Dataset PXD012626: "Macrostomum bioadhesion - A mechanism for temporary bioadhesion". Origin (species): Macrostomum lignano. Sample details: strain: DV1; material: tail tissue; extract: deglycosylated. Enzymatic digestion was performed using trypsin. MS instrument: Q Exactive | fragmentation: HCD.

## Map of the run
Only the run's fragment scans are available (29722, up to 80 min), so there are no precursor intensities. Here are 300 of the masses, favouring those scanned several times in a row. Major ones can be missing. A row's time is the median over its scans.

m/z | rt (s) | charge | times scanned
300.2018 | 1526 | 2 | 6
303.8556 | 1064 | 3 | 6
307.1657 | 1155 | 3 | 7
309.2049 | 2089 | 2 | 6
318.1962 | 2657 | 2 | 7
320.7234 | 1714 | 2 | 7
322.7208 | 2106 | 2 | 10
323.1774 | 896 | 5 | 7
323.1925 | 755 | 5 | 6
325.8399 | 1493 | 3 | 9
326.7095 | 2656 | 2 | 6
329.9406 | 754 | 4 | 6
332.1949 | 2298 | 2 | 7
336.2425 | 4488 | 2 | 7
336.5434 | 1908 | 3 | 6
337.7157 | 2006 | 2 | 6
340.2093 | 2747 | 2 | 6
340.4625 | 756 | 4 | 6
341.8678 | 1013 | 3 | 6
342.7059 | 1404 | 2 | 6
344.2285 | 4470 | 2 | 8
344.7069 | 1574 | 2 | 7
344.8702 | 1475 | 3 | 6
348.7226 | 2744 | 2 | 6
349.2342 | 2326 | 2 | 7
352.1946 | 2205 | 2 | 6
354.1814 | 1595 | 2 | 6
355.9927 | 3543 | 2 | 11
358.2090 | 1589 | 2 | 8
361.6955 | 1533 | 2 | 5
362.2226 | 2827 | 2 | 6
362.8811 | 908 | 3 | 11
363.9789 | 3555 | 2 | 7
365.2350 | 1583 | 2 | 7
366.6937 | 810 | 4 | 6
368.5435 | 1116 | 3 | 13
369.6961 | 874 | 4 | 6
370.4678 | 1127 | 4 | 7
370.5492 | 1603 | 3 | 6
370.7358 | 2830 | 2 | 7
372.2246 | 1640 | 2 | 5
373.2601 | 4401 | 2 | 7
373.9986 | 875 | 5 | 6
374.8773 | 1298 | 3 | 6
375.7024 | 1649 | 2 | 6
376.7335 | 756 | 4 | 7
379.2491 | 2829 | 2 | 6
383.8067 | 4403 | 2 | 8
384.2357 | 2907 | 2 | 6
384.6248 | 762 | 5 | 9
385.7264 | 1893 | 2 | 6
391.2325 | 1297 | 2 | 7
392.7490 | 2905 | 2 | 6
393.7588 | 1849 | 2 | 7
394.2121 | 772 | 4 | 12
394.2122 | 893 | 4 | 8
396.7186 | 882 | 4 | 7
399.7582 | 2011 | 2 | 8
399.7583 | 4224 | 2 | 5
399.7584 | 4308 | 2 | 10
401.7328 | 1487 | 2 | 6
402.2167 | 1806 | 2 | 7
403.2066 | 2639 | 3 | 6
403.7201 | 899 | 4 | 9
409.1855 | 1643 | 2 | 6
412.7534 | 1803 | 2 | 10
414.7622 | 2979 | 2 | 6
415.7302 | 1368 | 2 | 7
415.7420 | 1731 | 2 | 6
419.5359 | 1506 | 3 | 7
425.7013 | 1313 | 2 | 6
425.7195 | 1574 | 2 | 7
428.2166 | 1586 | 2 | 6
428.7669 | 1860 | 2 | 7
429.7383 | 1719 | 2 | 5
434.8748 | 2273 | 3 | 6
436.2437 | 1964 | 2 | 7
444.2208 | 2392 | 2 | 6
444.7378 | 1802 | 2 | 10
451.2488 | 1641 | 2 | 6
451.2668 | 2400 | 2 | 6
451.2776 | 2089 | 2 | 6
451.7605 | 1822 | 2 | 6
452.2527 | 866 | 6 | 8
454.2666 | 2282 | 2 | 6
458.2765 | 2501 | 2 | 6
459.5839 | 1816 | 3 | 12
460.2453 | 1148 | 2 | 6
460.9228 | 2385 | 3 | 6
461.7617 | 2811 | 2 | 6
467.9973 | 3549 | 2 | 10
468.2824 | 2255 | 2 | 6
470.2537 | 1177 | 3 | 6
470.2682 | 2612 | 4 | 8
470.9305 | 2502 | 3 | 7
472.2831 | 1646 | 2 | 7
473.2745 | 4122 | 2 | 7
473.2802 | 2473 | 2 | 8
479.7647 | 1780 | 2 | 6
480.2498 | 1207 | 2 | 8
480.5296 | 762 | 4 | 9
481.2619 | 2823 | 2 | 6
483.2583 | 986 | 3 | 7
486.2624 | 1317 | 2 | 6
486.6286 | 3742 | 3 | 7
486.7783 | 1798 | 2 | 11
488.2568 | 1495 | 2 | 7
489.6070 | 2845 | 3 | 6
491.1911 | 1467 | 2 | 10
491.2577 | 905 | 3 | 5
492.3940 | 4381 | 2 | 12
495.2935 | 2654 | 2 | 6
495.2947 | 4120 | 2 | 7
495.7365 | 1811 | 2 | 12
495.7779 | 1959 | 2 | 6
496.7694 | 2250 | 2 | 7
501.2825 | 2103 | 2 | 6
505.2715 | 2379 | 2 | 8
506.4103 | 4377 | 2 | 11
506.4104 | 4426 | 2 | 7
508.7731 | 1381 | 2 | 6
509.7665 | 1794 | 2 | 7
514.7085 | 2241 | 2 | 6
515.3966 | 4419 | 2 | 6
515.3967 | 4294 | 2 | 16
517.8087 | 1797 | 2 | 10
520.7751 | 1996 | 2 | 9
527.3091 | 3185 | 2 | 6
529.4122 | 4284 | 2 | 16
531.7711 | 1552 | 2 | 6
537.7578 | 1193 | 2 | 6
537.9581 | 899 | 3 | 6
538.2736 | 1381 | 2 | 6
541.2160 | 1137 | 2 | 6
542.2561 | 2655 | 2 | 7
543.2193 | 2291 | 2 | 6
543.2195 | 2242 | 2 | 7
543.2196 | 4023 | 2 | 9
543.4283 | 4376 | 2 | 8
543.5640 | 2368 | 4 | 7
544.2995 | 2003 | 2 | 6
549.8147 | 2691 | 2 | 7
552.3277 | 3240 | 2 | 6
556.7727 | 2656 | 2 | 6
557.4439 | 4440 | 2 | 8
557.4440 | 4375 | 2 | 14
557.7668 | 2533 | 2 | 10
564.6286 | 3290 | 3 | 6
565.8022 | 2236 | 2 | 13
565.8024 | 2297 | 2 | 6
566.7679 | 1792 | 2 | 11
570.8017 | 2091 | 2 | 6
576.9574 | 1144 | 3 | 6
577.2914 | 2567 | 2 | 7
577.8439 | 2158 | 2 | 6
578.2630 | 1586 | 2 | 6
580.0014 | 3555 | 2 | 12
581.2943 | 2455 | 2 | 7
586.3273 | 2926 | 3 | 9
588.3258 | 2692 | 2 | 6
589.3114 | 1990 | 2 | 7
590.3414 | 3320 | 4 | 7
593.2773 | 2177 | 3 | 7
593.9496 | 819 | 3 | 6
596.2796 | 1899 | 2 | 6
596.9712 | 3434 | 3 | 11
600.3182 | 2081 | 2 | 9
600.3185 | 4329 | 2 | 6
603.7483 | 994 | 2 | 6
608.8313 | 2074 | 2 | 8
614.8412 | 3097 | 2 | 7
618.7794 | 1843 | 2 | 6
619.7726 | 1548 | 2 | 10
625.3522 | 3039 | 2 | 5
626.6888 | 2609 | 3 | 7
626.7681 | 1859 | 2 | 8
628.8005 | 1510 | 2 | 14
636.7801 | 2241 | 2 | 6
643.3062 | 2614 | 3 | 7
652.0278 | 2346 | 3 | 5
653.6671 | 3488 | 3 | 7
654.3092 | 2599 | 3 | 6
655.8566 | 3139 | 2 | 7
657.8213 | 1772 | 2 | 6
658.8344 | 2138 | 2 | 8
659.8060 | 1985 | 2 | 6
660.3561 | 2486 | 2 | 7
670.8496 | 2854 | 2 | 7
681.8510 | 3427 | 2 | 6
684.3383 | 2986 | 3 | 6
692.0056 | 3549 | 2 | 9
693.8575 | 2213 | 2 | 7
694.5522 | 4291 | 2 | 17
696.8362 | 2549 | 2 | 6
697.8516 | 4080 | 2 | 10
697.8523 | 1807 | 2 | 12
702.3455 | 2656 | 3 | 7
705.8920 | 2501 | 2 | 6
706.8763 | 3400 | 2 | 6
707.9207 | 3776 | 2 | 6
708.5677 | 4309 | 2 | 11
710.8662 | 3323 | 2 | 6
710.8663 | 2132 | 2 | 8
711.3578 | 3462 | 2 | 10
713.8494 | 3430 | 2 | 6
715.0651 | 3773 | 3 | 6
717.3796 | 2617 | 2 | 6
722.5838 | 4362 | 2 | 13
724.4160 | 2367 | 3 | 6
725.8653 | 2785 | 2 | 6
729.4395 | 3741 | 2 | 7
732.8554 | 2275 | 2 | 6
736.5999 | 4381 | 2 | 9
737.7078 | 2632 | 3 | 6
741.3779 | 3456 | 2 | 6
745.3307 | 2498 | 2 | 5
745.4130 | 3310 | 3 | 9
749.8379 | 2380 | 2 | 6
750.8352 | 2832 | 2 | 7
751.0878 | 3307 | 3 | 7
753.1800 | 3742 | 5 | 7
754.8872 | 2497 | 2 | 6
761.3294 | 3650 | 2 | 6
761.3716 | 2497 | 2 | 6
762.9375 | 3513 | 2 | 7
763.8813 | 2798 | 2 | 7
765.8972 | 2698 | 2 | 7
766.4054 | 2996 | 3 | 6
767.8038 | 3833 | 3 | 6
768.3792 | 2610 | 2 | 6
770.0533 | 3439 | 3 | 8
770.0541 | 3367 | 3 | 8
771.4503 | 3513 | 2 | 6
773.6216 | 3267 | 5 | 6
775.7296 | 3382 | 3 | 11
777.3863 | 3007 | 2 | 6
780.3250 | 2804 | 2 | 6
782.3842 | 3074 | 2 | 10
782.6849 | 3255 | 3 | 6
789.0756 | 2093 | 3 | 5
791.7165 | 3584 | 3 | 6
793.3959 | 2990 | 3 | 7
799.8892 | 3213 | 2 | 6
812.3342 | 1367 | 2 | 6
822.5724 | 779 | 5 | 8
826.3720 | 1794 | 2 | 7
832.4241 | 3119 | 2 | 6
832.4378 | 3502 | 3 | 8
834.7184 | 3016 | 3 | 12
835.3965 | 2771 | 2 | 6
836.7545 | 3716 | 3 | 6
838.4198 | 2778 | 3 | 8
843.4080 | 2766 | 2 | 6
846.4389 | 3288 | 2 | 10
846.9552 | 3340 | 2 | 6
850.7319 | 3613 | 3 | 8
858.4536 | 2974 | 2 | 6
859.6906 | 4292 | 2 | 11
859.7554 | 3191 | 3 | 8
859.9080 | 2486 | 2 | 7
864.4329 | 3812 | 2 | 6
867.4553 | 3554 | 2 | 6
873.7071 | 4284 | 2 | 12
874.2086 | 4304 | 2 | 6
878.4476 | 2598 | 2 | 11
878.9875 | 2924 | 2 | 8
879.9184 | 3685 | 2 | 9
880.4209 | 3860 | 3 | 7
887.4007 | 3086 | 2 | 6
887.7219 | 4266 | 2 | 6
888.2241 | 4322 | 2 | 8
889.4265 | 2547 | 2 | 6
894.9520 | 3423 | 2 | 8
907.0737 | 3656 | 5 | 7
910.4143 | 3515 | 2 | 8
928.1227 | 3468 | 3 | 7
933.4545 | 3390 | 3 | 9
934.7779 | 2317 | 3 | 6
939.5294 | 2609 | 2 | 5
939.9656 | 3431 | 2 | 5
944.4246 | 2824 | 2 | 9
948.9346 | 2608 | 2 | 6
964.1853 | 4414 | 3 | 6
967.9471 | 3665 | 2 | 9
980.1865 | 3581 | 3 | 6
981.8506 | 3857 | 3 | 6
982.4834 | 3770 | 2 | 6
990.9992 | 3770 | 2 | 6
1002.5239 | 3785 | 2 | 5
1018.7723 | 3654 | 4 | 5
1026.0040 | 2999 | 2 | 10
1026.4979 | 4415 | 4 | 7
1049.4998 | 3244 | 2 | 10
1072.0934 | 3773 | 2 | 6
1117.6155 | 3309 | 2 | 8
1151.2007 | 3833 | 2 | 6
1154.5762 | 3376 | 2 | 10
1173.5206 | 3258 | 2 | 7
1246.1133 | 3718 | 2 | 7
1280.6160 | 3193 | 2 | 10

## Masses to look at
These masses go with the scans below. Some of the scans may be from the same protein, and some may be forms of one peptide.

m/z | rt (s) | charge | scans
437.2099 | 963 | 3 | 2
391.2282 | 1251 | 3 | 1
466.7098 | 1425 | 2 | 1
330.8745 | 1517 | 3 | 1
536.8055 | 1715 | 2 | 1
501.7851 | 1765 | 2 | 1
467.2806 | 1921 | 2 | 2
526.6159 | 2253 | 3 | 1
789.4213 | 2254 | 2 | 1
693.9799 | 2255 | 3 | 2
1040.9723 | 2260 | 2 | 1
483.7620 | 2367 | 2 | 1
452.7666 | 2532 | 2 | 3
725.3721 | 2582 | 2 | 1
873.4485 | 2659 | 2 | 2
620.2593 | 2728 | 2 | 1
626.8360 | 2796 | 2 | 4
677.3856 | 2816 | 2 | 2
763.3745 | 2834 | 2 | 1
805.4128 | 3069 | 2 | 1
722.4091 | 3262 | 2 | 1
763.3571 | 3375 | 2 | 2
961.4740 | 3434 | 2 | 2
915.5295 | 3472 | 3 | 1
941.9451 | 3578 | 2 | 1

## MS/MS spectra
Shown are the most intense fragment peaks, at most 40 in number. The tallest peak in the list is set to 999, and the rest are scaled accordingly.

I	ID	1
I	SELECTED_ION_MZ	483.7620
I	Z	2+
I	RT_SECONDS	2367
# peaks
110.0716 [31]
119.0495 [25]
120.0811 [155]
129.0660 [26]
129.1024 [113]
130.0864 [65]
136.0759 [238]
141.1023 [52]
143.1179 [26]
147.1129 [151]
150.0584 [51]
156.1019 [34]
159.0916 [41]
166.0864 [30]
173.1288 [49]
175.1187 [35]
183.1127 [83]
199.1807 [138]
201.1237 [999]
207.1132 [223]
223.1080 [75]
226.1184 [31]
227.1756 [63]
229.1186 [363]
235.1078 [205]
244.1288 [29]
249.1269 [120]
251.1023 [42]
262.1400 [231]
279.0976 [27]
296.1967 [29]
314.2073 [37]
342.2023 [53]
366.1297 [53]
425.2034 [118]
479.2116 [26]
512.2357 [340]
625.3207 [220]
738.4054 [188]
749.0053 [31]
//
Identified fragments: 147.1129 y1, 262.1400 y2, 425.2034 y3, 512.2357 y4, 625.3207 y5, 738.4054 y6, 229.1186 b2, 342.2023 b3, 129.1024 y1-H2O, 130.0864 y1-NH3, 244.1288 y2-H2O, 201.1237 a2, 314.2073 a3, 199.1807 internal-LL-CO, 223.1080 internal-SY-CO, 227.1756 internal-LL, 251.1023 internal-SY, 279.0976 internal-YD, 366.1297 internal-SYD, 479.2116 internal-ISYD, 136.0759 immonium Y
Best match: DLLISYDK
ID confidence: 99%

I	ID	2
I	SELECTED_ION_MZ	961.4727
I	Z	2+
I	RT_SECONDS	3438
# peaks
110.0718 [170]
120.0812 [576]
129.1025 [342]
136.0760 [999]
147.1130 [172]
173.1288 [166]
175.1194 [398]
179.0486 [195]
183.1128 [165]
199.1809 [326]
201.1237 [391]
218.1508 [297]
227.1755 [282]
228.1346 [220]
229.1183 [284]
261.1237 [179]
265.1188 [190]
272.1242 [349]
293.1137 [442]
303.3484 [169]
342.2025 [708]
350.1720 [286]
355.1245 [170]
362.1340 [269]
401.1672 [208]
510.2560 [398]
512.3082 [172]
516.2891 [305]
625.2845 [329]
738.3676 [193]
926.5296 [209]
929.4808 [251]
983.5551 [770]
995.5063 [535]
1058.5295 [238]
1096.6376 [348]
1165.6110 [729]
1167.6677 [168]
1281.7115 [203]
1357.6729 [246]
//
Identified fragments: 147.1130 y1, 218.1508 y2, 510.2560 y4, 625.2845 y5, 738.3676 y6, 995.5063 y9, 1165.6110 y11, 272.1242 b3, 401.1672 b4, 129.1025 y1-H2O, 201.1237 y2-NH3, 228.1346 internal-GLG, 342.2025 internal-LLD, 136.0760 immonium Y
Best match: DGVEENLGLGSLLDYEAK
ID confidence: 99%

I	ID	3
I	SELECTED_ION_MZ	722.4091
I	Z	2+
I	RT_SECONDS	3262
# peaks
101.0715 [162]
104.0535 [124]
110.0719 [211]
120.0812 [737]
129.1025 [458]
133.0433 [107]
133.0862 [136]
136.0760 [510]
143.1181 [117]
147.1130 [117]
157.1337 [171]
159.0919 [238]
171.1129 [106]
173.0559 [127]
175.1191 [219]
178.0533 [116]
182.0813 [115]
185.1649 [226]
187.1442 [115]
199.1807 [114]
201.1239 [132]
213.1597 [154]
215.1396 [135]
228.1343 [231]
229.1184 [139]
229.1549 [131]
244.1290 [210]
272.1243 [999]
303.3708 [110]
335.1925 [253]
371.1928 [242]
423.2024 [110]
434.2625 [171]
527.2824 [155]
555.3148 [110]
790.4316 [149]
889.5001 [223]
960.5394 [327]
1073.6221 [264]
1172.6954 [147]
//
Identified fragments: 147.1130 y1, 335.1925 y3, 434.2625 y4, 790.4316 y7, 889.5001 y8, 960.5394 y9, 1073.6221 y10, 1172.6954 y11, 173.0559 b2, 272.1243 b3, 371.1928 b4, 555.3148 b6, 129.1025 y1-H2O, 244.1290 a3
Best match: DGVVLAVENIVTSK
ID confidence: 99%

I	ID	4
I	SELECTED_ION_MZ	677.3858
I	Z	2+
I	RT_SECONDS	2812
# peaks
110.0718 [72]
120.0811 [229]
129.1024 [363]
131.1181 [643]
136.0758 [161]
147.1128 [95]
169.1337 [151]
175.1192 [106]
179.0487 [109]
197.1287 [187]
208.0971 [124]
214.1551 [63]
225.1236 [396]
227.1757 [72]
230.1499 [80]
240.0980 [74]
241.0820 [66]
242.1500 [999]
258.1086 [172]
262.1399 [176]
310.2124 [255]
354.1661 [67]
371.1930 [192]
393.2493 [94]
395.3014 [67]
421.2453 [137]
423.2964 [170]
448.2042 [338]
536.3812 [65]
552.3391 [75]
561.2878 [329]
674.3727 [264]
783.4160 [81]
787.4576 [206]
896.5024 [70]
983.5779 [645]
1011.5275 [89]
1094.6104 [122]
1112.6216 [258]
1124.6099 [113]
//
Identified fragments: 147.1128 y1, 262.1399 y2, 448.2042 y4, 561.2878 y5, 674.3727 y6, 787.4576 y7, 983.5779 y9, 1112.6216 y10, 242.1500 b2, 371.1930 b3, 129.1024 y1-H2O, 1094.6104 y10-H2O, 225.1236 b2-NH3, 354.1661 b3-NH3, 214.1551 a2, 169.1337 internal-PV-CO, 197.1287 internal-PV, 227.1757 internal-LL, 240.0980 internal-QE-H2O, 258.1086 internal-QE, 310.2124 internal-PVL, 423.2964 internal-PVLL, 536.3812 internal-PVLLL
Best match: LQEPVLLLGEDK
ID confidence: 99%

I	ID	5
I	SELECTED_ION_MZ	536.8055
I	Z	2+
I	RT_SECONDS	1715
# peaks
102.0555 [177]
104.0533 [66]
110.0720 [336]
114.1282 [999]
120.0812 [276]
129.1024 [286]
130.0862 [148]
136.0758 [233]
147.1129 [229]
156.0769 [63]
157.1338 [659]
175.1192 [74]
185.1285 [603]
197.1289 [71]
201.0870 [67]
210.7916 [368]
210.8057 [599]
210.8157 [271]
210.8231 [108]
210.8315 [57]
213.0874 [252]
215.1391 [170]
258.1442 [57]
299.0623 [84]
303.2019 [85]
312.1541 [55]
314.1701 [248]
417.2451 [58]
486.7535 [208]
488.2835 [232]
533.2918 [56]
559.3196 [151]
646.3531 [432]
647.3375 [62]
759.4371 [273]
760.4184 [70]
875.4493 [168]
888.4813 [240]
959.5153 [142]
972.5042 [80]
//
Identified fragments: 147.1129 y1, 303.2019 y3, 417.2451 y4, 488.2835 y5, 559.3196 y6, 646.3531 y7, 759.4371 y8, 888.4813 y9, 959.5153 y10, 185.1285 b2, 314.1701 b3, 129.1024 y1-H2O, 130.0862 y1-NH3, 157.1338 a2, 102.0555 immonium E
Best match: LAELSAANGVK
ID confidence: 99%

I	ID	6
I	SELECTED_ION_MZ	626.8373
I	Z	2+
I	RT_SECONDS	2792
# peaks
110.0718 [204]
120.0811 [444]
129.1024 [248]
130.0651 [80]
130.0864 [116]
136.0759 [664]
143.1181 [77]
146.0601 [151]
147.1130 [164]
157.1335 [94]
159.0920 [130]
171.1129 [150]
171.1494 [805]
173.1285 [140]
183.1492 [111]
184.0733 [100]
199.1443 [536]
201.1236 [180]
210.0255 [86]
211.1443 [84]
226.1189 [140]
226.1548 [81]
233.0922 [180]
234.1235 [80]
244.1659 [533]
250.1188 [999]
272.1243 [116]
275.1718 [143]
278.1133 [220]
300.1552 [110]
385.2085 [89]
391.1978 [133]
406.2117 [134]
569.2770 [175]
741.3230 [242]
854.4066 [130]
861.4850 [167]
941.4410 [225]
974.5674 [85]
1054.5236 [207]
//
Identified fragments: 147.1130 y1, 275.1718 y3, 406.2117 y4, 569.2770 y5, 741.3230 y7, 854.4066 y8, 941.4410 y9, 1054.5236 y10, 199.1443 b2, 129.1024 y1-H2O, 130.0864 y1-NH3, 201.1236 y2-NH3, 171.1494 a2, 143.1181 internal-LG-CO, 171.1129 internal-LG, 136.0759 immonium Y
Best match: VVLSLGDYMGAK
ID confidence: 99%

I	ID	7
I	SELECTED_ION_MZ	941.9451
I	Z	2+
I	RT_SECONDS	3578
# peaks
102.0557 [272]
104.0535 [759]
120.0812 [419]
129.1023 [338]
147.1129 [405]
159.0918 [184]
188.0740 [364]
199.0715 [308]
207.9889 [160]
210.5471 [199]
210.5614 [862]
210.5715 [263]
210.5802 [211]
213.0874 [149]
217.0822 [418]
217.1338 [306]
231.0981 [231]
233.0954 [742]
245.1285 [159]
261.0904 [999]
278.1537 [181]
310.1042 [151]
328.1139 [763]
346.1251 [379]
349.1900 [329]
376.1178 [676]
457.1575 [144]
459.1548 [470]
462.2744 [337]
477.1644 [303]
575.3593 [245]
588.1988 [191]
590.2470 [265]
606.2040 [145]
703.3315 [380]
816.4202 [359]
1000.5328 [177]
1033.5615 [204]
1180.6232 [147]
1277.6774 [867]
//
Identified fragments: 147.1129 y1, 278.1537 y2, 349.1900 y3, 462.2744 y4, 575.3593 y5, 1033.5615 y9, 1180.6232 y10, 1277.6774 y11, 261.0904 b2, 376.1178 b3, 477.1644 b4, 606.2040 b5, 129.1023 y1-H2O, 459.1548 b4-H2O, 588.1988 b5-H2O, 233.0954 a2, 199.0715 internal-DT-H2O, 213.0874 internal-TE-H2O, 217.0822 internal-DT, 217.1338 internal-PF-CO, 231.0981 internal-TE, 245.1285 internal-PF, 328.1139 internal-EDT-H2O, 346.1251 internal-EDT, 590.2470 internal-PFSEE, 703.3315 internal-PFSEEL, 102.0557 immonium E, 104.0535 immonium M, 120.0812 immonium F
Best match: MEDTEPFSEELLLAMK
ID confidence: 99%

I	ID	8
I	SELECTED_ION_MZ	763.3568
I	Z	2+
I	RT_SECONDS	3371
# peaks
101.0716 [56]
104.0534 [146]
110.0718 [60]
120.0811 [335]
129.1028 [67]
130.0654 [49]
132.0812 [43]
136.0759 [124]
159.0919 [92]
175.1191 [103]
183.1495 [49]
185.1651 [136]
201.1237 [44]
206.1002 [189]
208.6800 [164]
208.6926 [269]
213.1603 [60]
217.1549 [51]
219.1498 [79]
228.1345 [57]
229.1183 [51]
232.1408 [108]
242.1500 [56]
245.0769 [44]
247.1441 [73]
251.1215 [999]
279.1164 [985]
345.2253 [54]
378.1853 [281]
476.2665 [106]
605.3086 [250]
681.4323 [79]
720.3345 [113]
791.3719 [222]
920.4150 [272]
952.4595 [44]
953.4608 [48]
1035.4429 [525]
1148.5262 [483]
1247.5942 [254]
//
Identified fragments: 175.1191 y1, 232.1408 y2, 345.2253 y3, 476.2665 y4, 605.3086 y5, 720.3345 y6, 791.3719 y7, 920.4150 y8, 1035.4429 y9, 1148.5262 y10, 1247.5942 y11, 279.1164 b2, 378.1853 b3, 251.1215 a2, 185.1651 internal-VL-CO, 201.1237 internal-LD-CO, 213.1603 internal-VL, 219.1498 internal-FV-CO, 229.1183 internal-LD, 245.0769 internal-DE, 247.1441 internal-FV, 104.0534 immonium M, 120.0811 immonium F
Best match: MFVLDEADEMLGR
ID confidence: 99%

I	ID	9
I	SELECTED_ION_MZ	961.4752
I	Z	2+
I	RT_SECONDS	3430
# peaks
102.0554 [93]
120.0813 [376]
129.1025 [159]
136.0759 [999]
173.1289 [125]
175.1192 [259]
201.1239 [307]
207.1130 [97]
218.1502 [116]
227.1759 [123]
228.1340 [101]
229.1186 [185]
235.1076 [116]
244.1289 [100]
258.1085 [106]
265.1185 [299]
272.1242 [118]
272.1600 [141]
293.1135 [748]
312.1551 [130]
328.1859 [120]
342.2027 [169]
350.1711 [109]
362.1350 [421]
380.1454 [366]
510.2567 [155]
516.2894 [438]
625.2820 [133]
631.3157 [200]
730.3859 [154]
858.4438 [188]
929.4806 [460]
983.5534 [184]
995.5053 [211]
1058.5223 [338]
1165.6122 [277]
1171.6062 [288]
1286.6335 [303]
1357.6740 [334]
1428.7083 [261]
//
Same precursor as scan 2 and at about the same time. Recurring here: scan 2's b3, y2, y4, y5, y9 and y11.
Identified fragments: 218.1502 y2, 510.2567 y4, 625.2820 y5, 995.5053 y9, 1165.6122 y11, 272.1242 b3, 129.1025 y1-H2O, 201.1239 y2-NH3, 244.1289 a3, 228.1340 internal-GLG, 342.2027 internal-LLD, 102.0554 immonium E, 136.0759 immonium Y
Best match: DGVEENLGLGSLLDYEAK
ID confidence: 90%
Likely also present: YESLAADLEAQVDNLNR [z=2] - 175.1192 y1, 293.1135 b2, 380.1454 b3, 516.2894 y4, 631.3157 y5, 730.3859 y6, 858.4438 y7, 929.4806 y8, 1058.5223 y9, 1171.6062 y10, 1286.6335 y11, 1357.6740 y12, 1428.7083 y13

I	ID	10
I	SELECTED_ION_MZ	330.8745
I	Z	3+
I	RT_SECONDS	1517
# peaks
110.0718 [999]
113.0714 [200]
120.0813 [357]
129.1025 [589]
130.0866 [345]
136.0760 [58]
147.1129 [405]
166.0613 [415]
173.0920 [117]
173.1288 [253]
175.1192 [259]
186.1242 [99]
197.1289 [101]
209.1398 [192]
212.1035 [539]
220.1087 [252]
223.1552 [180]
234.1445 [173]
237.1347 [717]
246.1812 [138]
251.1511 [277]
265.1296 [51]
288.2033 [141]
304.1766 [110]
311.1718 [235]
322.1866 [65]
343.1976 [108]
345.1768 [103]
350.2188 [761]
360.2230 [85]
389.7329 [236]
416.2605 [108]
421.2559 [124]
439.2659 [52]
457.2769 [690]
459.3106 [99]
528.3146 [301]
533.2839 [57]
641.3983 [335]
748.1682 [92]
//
Identified fragments: 147.1129 y1, 246.1812 y2, 360.2230 y3, 457.2769 y4, 528.3146 y5, 641.3983 y6, 389.7329 y7^2, 439.2659 y8^2, 350.2188 b3, 129.1025 y1-H2O, 130.0866 y1-NH3, 343.1976 y3-NH3, 209.1398 internal-VH-CO, 212.1035 internal-PN, 223.1552 internal-HL-CO, 237.1347 internal-VH, 251.1511 internal-HL, 311.1718 internal-PNV, 322.1866 internal-HLA, 421.2559 internal-VHLA, 110.0718 immonium H
Best match: IVHLAPNVK
ID confidence: 99%

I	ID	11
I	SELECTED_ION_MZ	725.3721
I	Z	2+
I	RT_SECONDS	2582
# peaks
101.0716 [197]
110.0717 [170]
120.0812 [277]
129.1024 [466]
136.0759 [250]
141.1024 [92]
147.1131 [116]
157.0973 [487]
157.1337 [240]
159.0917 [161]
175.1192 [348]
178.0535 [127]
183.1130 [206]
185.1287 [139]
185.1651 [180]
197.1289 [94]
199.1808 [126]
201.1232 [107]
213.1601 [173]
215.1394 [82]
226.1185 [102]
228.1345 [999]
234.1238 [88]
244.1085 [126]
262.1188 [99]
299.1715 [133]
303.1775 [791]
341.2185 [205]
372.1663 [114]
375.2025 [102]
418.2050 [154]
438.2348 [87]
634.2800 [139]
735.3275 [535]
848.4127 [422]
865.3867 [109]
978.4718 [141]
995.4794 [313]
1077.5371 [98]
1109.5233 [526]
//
Identified fragments: 175.1192 y1, 303.1775 y2, 418.2050 y3, 634.2800 y5, 735.3275 y6, 848.4127 y7, 995.4794 y8, 1109.5233 y9, 157.0973 b2, 228.1345 b3, 341.2185 b4, 438.2348 b5-NH3, 129.1024 a2, 157.1337 internal-AI-CO, 185.1287 internal-AI, 197.1289 internal-IT-H2O, 215.1394 internal-IT, 234.1238 internal-NF-CO, 262.1188 internal-NF, 299.1715 internal-AIN, 375.2025 internal-INF, 101.0716 immonium Q, 120.0812 immonium F
Best match: GVAINFITTDDQR
ID confidence: 99%

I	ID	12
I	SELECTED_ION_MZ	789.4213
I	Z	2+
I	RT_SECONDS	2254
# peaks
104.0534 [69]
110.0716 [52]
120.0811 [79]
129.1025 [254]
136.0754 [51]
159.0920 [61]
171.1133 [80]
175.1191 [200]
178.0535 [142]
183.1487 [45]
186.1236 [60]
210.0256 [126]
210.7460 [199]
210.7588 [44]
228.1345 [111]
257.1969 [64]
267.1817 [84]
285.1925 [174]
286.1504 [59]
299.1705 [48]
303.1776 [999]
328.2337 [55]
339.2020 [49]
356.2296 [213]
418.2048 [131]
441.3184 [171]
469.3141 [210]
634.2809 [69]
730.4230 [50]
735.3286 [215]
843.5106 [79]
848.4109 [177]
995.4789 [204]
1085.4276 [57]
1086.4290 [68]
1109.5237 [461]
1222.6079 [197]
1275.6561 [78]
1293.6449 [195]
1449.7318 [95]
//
Against scan 11, the neutral mass is about 128.10 Da heavier. The peaks in common include scan 11's y1, y2, y3, y5, y6, y7, y8 and y9. Moved by the same mass: that scan's b2 to 285.1925 (b3 here), b3 to 356.2296 (b4 here), b4 to 469.3141 (b5 here).
Identified fragments: 175.1191 y1, 303.1776 y2, 418.2048 y3, 634.2809 y5, 735.3286 y6, 848.4109 y7, 995.4789 y8, 1109.5237 y9, 1222.6079 y10, 1293.6449 y11, 1449.7318 y13, 186.1236 b2, 285.1925 b3, 356.2296 b4, 469.3141 b5, 730.4230 b7, 843.5106 b8, 1275.6561 b12, 286.1504 y2-NH3, 267.1817 b3-H2O, 339.2020 b4-NH3, 257.1969 a3, 328.2337 a4, 441.3184 a5, 171.1133 internal-VA, 228.1345 internal-IN, 299.1705 internal-AIN, 120.0811 immonium F
Best match: KGVAINFITTDDQR
ID confidence: 99%

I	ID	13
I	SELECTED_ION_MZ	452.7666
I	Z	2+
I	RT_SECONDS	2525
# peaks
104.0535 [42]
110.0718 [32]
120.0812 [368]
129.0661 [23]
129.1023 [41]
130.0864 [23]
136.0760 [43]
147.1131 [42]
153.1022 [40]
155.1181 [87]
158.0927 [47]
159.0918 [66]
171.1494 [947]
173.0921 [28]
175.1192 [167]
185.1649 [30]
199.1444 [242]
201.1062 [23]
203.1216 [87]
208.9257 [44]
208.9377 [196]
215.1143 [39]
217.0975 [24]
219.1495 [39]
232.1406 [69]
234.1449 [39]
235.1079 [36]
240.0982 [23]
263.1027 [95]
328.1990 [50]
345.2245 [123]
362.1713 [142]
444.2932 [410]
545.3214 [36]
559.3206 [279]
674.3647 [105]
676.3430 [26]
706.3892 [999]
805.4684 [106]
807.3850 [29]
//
Identified fragments: 175.1192 y1, 232.1406 y2, 345.2245 y3, 444.2932 y4, 559.3206 y5, 706.3892 y6, 199.1444 b2, 158.0927 y1-NH3, 215.1143 y2-NH3, 328.1990 b3-H2O, 171.1494 a2, 235.1079 internal-FD-CO, 263.1027 internal-FD, 362.1713 internal-VFD, 120.0812 immonium F
Best match: VVFDVIGR
ID confidence: 99%

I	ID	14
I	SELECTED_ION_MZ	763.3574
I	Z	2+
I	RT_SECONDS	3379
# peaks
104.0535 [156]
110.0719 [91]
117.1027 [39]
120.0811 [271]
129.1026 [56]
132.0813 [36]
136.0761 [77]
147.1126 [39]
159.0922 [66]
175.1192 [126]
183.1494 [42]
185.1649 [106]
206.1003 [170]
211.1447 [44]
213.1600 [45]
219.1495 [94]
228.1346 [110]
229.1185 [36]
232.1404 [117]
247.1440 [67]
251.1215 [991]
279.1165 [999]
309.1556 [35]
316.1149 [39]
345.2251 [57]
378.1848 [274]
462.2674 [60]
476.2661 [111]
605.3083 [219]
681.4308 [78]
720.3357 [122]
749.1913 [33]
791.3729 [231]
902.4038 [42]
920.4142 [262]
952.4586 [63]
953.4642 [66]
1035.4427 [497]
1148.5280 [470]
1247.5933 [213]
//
Same precursor as scan 8 and at about the same time. Recurring here: that scan's y4, y5, y6, y7, y8, y9, y10 and y11.
Identified fragments: 175.1192 y1, 232.1404 y2, 345.2251 y3, 476.2661 y4, 605.3083 y5, 720.3357 y6, 791.3729 y7, 920.4142 y8, 1035.4427 y9, 1148.5280 y10, 1247.5933 y11, 279.1165 b2, 378.1848 b3, 902.4038 y8-H2O, 251.1215 a2, 185.1649 internal-VL-CO, 213.1600 internal-VL, 219.1495 internal-FV-CO, 229.1185 internal-LD, 247.1440 internal-FV, 316.1149 internal-DEA, 104.0535 immonium M, 120.0811 immonium F
Best match: MFVLDEADEMLGR
ID confidence: 99%

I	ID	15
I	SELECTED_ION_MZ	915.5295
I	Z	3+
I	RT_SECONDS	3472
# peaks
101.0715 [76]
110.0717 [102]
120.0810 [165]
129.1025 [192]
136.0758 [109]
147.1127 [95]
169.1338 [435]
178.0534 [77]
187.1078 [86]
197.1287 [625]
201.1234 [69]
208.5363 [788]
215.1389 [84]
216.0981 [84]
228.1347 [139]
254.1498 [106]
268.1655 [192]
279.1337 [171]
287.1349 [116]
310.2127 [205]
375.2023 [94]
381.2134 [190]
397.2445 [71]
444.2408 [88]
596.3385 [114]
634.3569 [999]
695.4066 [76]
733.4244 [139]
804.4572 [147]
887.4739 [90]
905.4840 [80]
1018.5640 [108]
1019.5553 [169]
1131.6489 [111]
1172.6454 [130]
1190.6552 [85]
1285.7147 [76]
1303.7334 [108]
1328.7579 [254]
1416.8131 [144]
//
Identified fragments: 147.1127 y1, 381.2134 y3, 634.3569 y6, 733.4244 y7, 804.4572 y8, 1019.5553 y10, 1328.7579 y13, 187.1078 b2, 1190.6552 b13, 1303.7334 b14, 1416.8131 b15, 129.1025 y1-H2O, 268.1655 b3-H2O, 1172.6454 b13-H2O, 1285.7147 b14-H2O, 169.1338 internal-VP-CO, 197.1287 internal-VP, 201.1234 internal-VT, 215.1389 internal-TI, 216.0981 internal-SQ, 228.1347 internal-IGG, 254.1498 internal-VPG, 287.1349 internal-SQA, 310.2127 internal-PVI, 397.2445 internal-PVIS, 596.3385 internal-PVISQA, 101.0715 immonium Q, 110.0717 immonium H, 120.0810 immonium F
Best match: VSVPVIGGHSGVTIIPVISQAVPGVSFK
ID confidence: 90%

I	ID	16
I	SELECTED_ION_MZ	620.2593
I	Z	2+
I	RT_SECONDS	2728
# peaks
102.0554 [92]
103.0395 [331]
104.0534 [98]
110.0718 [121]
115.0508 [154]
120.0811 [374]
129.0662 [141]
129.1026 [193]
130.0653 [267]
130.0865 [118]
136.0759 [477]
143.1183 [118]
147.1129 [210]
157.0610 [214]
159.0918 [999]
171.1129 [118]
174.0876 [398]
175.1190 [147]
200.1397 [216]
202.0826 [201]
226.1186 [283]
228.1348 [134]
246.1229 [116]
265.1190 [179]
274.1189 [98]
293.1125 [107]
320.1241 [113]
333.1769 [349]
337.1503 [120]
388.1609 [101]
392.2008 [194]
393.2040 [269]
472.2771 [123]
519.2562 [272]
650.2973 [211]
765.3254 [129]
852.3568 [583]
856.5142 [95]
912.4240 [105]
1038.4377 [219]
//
Identified fragments: 147.1129 y1, 333.1769 y3, 519.2562 y4, 650.2973 y5, 765.3254 y6, 852.3568 y7, 1038.4377 y8, 202.0826 b2, 388.1609 b3, 129.1026 y1-H2O, 130.0865 y1-NH3, 174.0876 a2, 246.1229 internal-SW-CO, 274.1189 internal-SW, 102.0554 immonium E, 104.0534 immonium M, 159.0918 immonium W
Best match: NSWSDMWGEK
ID confidence: 99%

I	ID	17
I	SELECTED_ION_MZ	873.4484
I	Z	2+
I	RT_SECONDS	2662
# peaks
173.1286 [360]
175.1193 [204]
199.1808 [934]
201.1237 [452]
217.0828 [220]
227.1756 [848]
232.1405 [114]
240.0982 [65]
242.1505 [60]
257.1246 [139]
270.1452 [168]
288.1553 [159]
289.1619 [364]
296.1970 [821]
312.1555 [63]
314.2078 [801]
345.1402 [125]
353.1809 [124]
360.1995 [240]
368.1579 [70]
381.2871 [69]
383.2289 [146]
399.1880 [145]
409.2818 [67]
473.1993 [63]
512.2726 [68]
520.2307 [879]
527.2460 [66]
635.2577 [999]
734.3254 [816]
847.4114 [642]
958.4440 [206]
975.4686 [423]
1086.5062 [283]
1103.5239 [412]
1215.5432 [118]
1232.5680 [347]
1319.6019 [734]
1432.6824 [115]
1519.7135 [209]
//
Identified fragments: 175.1193 y1, 232.1405 y2, 289.1619 y3, 360.1995 y4, 520.2307 y5, 635.2577 y6, 734.3254 y7, 847.4114 y8, 975.4686 y9, 1103.5239 y10, 1232.5680 y11, 1319.6019 y12, 1432.6824 y13, 1519.7135 y14, 227.1756 b2, 314.2078 b3, 958.4440 y9-NH3, 1086.5062 y10-NH3, 1215.5432 y11-NH3, 296.1970 b3-H2O, 409.2818 b4-H2O, 199.1808 a2, 173.1286 internal-LS-CO, 201.1237 internal-LS, 217.0828 internal-SE, 242.1505 internal-QL, 257.1246 internal-QQ, 270.1452 internal-SLS-H2O, 288.1553 internal-SLS, 345.1402 internal-SEQ, 473.1993 internal-SEQQ
Best match: LLSLSEQQLVDC[+57.0215]AGGR
ID confidence: 99%

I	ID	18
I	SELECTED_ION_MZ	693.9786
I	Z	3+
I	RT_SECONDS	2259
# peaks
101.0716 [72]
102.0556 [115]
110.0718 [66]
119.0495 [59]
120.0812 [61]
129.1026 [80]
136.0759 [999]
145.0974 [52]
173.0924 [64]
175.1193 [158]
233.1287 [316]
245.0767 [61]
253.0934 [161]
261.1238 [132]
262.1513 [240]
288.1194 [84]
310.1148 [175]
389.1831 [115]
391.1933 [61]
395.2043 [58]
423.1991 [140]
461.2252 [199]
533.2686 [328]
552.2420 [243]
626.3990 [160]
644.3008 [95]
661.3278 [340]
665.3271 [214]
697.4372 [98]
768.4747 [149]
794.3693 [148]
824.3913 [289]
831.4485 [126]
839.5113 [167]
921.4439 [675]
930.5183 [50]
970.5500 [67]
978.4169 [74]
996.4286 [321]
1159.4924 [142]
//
Identified fragments: 175.1193 y1, 262.1513 y2, 391.1933 y3, 533.2686 y5, 661.3278 y6, 824.3913 y7, 921.4439 y8, 461.2252 y8^2, 253.0934 b2, 310.1148 b3, 423.1991 b4, 552.2420 b5, 665.3271 b6, 794.3693 b7, 996.4286 b9, 1159.4924 b10, 644.3008 y6-NH3, 978.4169 b9-H2O, 395.2043 a4, 233.1287 internal-YP-CO, 261.1238 internal-YP, 288.1194 internal-AES, 389.1831 internal-PYQ, 101.0716 immonium Q, 102.0556 immonium E, 110.0718 immonium H, 136.0759 immonium Y
Best match: DHGIELESDYPYQAAESR
ID confidence: 99%

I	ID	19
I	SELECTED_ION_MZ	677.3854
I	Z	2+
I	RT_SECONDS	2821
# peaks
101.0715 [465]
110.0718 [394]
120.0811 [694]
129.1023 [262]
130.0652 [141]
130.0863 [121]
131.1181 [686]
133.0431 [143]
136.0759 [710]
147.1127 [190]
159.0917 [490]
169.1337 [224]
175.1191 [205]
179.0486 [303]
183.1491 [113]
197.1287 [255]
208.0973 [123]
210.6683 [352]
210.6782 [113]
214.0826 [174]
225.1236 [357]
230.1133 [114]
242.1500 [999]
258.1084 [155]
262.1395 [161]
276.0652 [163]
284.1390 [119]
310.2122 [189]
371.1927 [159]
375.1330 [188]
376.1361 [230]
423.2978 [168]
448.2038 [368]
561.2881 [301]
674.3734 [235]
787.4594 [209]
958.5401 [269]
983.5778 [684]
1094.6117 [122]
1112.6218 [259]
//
The same precursor as scan 4 and at about the same time. Shared peaks include scan 4's y1, y2, y4, y5, y6, y7, y9 and y10.
Identified fragments: 147.1127 y1, 262.1395 y2, 448.2038 y4, 561.2881 y5, 674.3734 y6, 787.4594 y7, 983.5778 y9, 1112.6218 y10, 242.1500 b2, 371.1927 b3, 129.1023 y1-H2O, 130.0863 y1-NH3, 1094.6117 y10-H2O, 225.1236 b2-NH3, 310.2122 internal-PVL, 423.2978 internal-PVLL, 101.0715 immonium Q
Best match: LQEPVLLLGEDK
ID confidence: 99%

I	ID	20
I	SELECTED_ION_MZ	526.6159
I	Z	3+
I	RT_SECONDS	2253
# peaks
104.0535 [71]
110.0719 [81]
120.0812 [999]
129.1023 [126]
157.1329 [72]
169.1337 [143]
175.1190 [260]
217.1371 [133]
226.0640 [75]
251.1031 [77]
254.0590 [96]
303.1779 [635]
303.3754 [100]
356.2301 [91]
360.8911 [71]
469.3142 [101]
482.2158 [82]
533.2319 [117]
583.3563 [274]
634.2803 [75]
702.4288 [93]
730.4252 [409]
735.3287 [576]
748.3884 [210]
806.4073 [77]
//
The same neutral mass as scan 12, at another charge and at about the same time. The peaks in common include that scan's b4, b5, b7, y1, y2, y5 and y6.
Identified fragments: 175.1190 y1, 303.1779 y2, 533.2319 y4, 634.2803 y5, 735.3287 y6, 356.2301 b4, 469.3142 b5, 583.3563 b6, 730.4252 b7, 702.4288 a7, 120.0812 immonium F
Best match: KGVAINFITTDDQR
ID confidence: 99%

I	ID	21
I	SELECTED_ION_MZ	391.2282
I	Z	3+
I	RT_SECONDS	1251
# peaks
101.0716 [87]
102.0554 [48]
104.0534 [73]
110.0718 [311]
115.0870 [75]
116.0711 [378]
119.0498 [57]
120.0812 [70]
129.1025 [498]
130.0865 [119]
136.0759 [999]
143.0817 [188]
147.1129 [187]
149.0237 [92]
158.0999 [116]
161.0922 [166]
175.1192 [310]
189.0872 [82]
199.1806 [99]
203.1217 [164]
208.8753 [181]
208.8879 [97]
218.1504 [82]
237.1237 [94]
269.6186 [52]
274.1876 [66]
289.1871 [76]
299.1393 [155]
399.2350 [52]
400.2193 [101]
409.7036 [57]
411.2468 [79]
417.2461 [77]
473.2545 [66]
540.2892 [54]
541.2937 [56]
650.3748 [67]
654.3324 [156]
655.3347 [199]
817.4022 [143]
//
Identified fragments: 147.1129 y1, 218.1504 y2, 289.1871 y3, 417.2461 y4, 817.4022 y8, 473.2545 y9^2, 129.1025 y1-H2O, 130.0865 y1-NH3, 399.2350 y4-H2O, 400.2193 y4-NH3, 199.1806 a2, 101.0716 immonium Q, 102.0554 immonium E
Best match: LLKEDGVQAAK
ID confidence: 99%

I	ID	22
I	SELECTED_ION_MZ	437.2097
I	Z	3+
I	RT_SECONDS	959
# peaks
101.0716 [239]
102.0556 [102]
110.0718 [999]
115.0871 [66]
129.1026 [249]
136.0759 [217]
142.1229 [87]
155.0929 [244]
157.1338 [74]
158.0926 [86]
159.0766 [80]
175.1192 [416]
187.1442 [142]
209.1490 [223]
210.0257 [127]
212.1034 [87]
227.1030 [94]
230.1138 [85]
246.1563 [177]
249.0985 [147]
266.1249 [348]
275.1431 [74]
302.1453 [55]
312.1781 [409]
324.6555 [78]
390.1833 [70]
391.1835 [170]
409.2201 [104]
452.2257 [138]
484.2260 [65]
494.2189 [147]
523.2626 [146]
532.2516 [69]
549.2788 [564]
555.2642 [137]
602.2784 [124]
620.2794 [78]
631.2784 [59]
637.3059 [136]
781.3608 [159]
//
Identified fragments: 175.1192 y1, 312.1781 y2, 484.2260 y4, 555.2642 y5, 781.3608 y7, 391.1835 y7^2, 158.0926 y1-NH3, 187.1442 a2, 101.0716 immonium Q, 102.0556 immonium E, 110.0718 immonium H
Best match: LTQGEPEAGDHR
ID confidence: 90%

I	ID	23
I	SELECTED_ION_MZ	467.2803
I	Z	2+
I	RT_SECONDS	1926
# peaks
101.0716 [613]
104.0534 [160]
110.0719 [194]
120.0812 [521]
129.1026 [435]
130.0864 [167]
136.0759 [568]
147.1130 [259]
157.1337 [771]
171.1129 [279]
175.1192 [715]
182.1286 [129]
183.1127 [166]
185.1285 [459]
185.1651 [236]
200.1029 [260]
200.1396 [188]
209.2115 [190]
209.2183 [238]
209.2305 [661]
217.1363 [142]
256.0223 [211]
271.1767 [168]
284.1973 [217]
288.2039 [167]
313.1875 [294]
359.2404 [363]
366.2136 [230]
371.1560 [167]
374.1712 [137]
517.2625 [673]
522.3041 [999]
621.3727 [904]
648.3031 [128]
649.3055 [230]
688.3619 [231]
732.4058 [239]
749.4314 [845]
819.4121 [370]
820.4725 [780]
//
Identified fragments: 175.1192 y1, 288.2039 y2, 359.2404 y3, 522.3041 y4, 621.3727 y5, 749.4314 y6, 820.4725 y7, 185.1285 b2, 313.1875 b3, 271.1767 y2-NH3, 732.4058 y6-NH3, 157.1337 a2, 200.1029 internal-AQ, 101.0716 immonium Q, 136.0759 immonium Y
Best match: IAQVYAIR
ID confidence: 99%

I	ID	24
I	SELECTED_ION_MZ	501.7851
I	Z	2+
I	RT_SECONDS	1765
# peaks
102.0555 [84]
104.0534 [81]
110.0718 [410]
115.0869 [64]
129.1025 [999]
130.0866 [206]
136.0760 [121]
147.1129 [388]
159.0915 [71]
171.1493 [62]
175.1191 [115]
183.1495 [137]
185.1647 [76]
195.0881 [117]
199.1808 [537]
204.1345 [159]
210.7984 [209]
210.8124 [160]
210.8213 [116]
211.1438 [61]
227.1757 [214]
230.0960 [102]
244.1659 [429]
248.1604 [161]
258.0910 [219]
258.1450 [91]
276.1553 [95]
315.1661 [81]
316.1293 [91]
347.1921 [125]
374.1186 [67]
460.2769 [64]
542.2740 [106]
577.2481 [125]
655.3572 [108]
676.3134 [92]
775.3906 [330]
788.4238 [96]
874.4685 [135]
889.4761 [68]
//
Identified fragments: 147.1129 y1, 276.1553 y2, 347.1921 y3, 460.2769 y4, 874.4685 y7, 129.1025 y1-H2O, 130.0866 y1-NH3, 258.1450 y2-H2O, 315.1661 y5-NH3^2, 211.1438 b2-NH3, 102.0555 immonium E, 159.0915 immonium W
Best match: KVEWLAEK
ID confidence: 99%

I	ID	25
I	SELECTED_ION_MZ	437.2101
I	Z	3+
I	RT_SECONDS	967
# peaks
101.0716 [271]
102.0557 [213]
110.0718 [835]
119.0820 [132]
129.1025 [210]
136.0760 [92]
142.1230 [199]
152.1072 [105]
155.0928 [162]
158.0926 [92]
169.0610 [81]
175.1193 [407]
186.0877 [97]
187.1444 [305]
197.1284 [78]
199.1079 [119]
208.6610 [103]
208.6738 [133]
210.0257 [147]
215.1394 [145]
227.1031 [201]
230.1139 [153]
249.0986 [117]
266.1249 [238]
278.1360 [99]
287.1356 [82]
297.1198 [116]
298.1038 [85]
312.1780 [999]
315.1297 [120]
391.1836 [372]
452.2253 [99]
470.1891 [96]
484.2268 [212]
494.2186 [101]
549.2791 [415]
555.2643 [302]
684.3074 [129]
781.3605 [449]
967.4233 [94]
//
The same precursor as scan 22 and at about the same time. Shared peaks include scan 22's y1, y2, y4, y5, y7 and y7^2.
Identified fragments: 175.1193 y1, 312.1780 y2, 484.2268 y4, 555.2643 y5, 278.1360 y5^2, 684.3074 y6, 781.3605 y7, 391.1836 y7^2, 967.4233 y9, 215.1394 b2, 158.0926 y1-NH3, 197.1284 b2-H2O, 187.1444 a2, 186.0877 internal-QG, 199.1079 internal-EP-CO, 227.1031 internal-EP, 230.1139 internal-TQ, 287.1356 internal-TQG, 297.1198 internal-QGE-H2O, 315.1297 internal-QGE, 470.1891 internal-PEAGD, 101.0716 immonium Q, 102.0557 immonium E, 110.0718 immonium H
Best match: LTQGEPEAGDHR
ID confidence: 99%

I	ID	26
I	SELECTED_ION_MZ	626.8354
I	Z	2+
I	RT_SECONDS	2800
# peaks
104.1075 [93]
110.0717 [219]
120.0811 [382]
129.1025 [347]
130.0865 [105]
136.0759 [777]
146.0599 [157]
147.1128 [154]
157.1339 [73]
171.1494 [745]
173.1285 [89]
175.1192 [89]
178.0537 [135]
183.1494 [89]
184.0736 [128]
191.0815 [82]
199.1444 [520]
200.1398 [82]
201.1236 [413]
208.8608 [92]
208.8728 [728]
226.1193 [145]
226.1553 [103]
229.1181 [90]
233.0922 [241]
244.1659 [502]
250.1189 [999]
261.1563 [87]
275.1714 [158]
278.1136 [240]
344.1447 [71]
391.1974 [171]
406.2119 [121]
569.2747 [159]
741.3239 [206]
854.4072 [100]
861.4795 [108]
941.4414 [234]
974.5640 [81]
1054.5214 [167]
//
Same precursor as scan 6 and at about the same time. Shared peaks include that scan's y1, y3, y4, y5, y7, y8, y9 and y10.
Identified fragments: 147.1128 y1, 275.1714 y3, 406.2119 y4, 569.2747 y5, 741.3239 y7, 854.4072 y8, 941.4414 y9, 1054.5214 y10, 199.1444 b2, 129.1025 y1-H2O, 130.0865 y1-NH3, 200.1398 y2-H2O, 201.1236 y2-NH3, 171.1494 a2, 136.0759 immonium Y
Best match: VVLSLGDYMGAK
ID confidence: 99%

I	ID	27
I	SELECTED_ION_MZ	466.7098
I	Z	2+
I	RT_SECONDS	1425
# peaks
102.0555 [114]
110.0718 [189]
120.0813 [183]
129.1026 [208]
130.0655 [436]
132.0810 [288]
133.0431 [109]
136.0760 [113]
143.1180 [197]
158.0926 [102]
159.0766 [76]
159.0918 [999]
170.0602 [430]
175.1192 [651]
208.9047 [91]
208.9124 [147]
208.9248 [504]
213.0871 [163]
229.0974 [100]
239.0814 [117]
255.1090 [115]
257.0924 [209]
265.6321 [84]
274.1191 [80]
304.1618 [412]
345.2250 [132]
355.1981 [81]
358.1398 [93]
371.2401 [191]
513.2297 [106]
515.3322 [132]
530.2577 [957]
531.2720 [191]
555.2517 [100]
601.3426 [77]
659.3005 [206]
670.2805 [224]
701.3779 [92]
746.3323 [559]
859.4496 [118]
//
Identified fragments: 175.1192 y1, 304.1618 y2, 530.2577 y4, 265.6321 y4^2, 659.3005 y5, 746.3323 y6, 274.1191 b2, 158.0926 y1-NH3, 513.2297 y4-NH3, 102.0555 immonium E, 159.0918 immonium W
Best match: WSEPEER
ID confidence: 99%

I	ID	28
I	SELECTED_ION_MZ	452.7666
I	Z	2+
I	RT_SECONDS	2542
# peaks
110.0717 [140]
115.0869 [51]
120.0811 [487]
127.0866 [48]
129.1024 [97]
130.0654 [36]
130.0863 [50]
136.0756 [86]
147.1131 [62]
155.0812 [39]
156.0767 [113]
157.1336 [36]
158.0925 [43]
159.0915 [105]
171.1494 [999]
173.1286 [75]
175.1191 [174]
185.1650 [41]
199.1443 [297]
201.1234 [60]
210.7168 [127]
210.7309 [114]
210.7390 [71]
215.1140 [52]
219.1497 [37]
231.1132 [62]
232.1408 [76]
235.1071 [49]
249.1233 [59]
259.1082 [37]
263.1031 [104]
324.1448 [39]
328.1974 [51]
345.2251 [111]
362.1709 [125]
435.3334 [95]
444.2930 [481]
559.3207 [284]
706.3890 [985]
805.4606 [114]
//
The same precursor as scan 13 and at about the same time. Recurring here: that scan's b2, y1, y2, y3, y4, y5 and y6.
Identified fragments: 175.1191 y1, 232.1408 y2, 345.2251 y3, 444.2930 y4, 559.3207 y5, 706.3890 y6, 805.4606 y7, 199.1443 b2, 158.0925 y1-NH3, 215.1140 y2-NH3, 171.1494 a2, 235.1071 internal-FD-CO, 263.1031 internal-FD, 362.1709 internal-VFD, 120.0811 immonium F
Best match: VVFDVIGR
ID confidence: 99%

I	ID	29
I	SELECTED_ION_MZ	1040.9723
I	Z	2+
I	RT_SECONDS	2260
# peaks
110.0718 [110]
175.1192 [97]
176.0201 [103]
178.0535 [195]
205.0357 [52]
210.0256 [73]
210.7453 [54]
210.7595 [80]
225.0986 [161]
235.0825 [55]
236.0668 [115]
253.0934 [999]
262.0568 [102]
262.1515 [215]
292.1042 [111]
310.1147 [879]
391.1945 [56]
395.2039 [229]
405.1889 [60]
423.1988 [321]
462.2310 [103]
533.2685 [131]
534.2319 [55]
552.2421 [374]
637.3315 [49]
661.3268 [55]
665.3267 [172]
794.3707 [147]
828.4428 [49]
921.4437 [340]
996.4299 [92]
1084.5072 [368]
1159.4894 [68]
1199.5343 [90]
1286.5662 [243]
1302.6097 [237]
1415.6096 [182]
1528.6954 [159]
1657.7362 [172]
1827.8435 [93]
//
Identified fragments: 175.1192 y1, 262.1515 y2, 391.1945 y3, 462.2310 y4, 533.2685 y5, 661.3268 y6, 921.4437 y8, 1084.5072 y9, 1199.5343 y10, 1286.5662 y11, 1415.6096 y12, 1528.6954 y13, 1657.7362 y14, 1827.8435 y16, 253.0934 b2, 310.1147 b3, 423.1988 b4, 552.2421 b5, 665.3267 b6, 794.3707 b7, 996.4299 b9, 1159.4894 b10, 235.0825 b2-H2O, 292.1042 b3-H2O, 405.1889 b4-H2O, 534.2319 b5-H2O, 225.0986 a2, 395.2039 a4, 637.3315 a6, 110.0718 immonium H
Best match: DHGIELESDYPYQAAESR as its M+1 isotope
ID confidence: 99%

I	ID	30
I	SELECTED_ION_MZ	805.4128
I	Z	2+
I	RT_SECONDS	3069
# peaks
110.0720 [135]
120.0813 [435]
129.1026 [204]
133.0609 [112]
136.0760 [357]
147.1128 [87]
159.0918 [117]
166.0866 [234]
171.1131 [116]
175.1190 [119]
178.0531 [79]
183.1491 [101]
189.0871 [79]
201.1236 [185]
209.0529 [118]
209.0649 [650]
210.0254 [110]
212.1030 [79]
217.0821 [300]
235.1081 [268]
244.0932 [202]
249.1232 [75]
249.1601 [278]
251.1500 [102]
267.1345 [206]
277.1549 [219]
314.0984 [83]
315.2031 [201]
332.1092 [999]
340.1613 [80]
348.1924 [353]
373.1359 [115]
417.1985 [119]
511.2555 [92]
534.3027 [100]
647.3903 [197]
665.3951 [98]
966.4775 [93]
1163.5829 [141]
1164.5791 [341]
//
Identified fragments: nothing assigned
Best match: unidentified

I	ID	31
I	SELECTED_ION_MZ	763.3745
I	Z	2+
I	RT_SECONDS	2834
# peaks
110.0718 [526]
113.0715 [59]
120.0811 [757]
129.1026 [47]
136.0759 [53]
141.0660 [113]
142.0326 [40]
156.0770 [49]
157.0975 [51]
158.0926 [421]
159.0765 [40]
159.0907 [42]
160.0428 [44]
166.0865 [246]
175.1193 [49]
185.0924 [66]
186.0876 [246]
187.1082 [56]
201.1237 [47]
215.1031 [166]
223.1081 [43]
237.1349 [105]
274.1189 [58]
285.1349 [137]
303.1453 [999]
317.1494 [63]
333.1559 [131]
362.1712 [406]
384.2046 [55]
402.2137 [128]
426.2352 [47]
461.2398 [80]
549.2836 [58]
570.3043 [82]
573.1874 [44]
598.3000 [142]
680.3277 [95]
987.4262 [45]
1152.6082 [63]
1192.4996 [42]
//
Identified fragments: 680.3277 y6, 987.4262 y8, 185.0924 b2, 426.2352 b4, 129.1026 y1-H2O, 187.1082 y2-NH3, 157.0975 a2, 120.0811 immonium F, 136.0759 immonium Y
Best match: SPLQIC[+57.0215]FPEYSGK
ID confidence: 90%

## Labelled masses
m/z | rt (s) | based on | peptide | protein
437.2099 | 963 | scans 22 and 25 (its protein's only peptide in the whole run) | LTQGEPEAGDHR | Cytochrome P450 (A0A1I8J1S4) (rests on one peptide)
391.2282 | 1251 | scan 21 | LLKEDGVQAAK | a variant or close relative of Guanine nucleotide-binding protein G(O) subunit alpha (A0A1I8GCC0)
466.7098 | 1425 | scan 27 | WSEPEER | CSP domain-containing protein (A0A1I8I4A0)
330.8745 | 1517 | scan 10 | IVHLAPNVK | CSP domain-containing protein (A0A1I8I4A0)
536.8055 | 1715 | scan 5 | LAELSAANGVK | Transmembrane 9 superfamily member (A0A1I8GDI3)
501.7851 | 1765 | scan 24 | KVEWLAEK | RNA helicase (A0A1I8H9C3)
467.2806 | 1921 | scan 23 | IAQVYAIR | Small ribosomal subunit protein uS9 (A0A267DZ37)
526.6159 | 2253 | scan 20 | KGVAINFITTDDQR | RNA helicase (A0A1I8H9C3)
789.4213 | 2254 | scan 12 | KGVAINFITTDDQR | RNA helicase (A0A1I8H9C3)
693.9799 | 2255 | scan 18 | DHGIELESDYPYQAAESR | Cathepsin L (A0A1I8IU52)
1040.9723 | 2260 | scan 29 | DHGIELESDYPYQAAESR as its M+1 isotope | Cathepsin L (A0A1I8IU52)
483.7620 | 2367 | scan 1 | DLLISYDK | Small ribosomal subunit protein uS9 (A0A267DZ37)
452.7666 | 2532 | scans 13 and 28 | VVFDVIGR | Guanine nucleotide-binding protein G(O) subunit alpha (A0A1I8GCC0)
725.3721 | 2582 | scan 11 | GVAINFITTDDQR | RNA helicase (A0A1I8H9C3)
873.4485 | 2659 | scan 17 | LLSLSEQQLVDC[+57.0215]AGGR | Cathepsin L (A0A1I8IU52)
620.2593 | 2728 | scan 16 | NSWSDMWGEK | Cathepsin L (A0A1I8IU52)
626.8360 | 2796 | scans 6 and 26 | VVLSLGDYMGAK | RNA helicase (A0A1I8H9C3)
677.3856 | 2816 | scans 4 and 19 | LQEPVLLLGEDK | Small ribosomal subunit protein uS9 (A0A267DZ37)
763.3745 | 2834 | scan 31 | SPLQIC[+57.0215]FPEYSGK | Guanine nucleotide-binding protein G(O) subunit alpha (A0A1I8GCC0)
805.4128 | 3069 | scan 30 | unknown | -
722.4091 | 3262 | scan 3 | DGVVLAVENIVTSK | Transmembrane 9 superfamily member (A0A1I8GDI3)
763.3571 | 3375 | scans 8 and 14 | MFVLDEADEMLGR | RNA helicase (A0A1I8H9C3)
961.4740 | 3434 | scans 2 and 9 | DGVEENLGLGSLLDYEAK | Malate dehydrogenase, mitochondrial (A0A1I8J0Z1)
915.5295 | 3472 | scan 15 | VSVPVIGGHSGVTIIPVISQAVPGVSFK | Malate dehydrogenase, mitochondrial (A0A1I8J0Z1)
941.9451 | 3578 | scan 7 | MEDTEPFSEELLLAMK | Guanine nucleotide-binding protein G(O) subunit alpha (A0A1I8GCC0)

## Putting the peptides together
- Scans 1, 4, 19 and 23: 3 peptides of Small ribosomal subunit protein uS9 (BOX15_Mlig004052g1, A0A267DZ37). These scans cover residues 58-69, 85-92 and 117-124 of its 153 residues.
- Scans 2, 9 and 15: 2 peptides of Malate dehydrogenase, mitochondrial (A0A1I8J0Z1). These scans cover residues 201-228 and 306-323 of its 1279 residues.
- Scans 3 and 5: 2 peptides of Transmembrane 9 superfamily member (A0A1I8GDI3). These scans cover residues 616-629 and 753-763 of its 824 residues.
- Scans 6, 8, 11, 12, 14, 20, 24 and 26: 5 peptides of RNA helicase (A0A1I8H9C3). These scans cover residues 164-175, 222-234, 328-335 and 413-426 of its 450 residues.
- Scans 7, 13, 21, 28 and 31: 4 peptides of Guanine nucleotide-binding protein G(O) subunit alpha (A0A1I8GCC0) or of its close relatives.
- Scans 10 and 27: 2 peptides of CSP domain-containing protein (A0A1I8I4A0). These scans cover residues 120-128 and 132-138 of its 138 residues.
- Scans 16, 17, 18 and 29: 3 peptides of Cathepsin L (A0A1I8IU52). These scans cover residues 201-216, 236-253 and 340-349 of its 373 residues.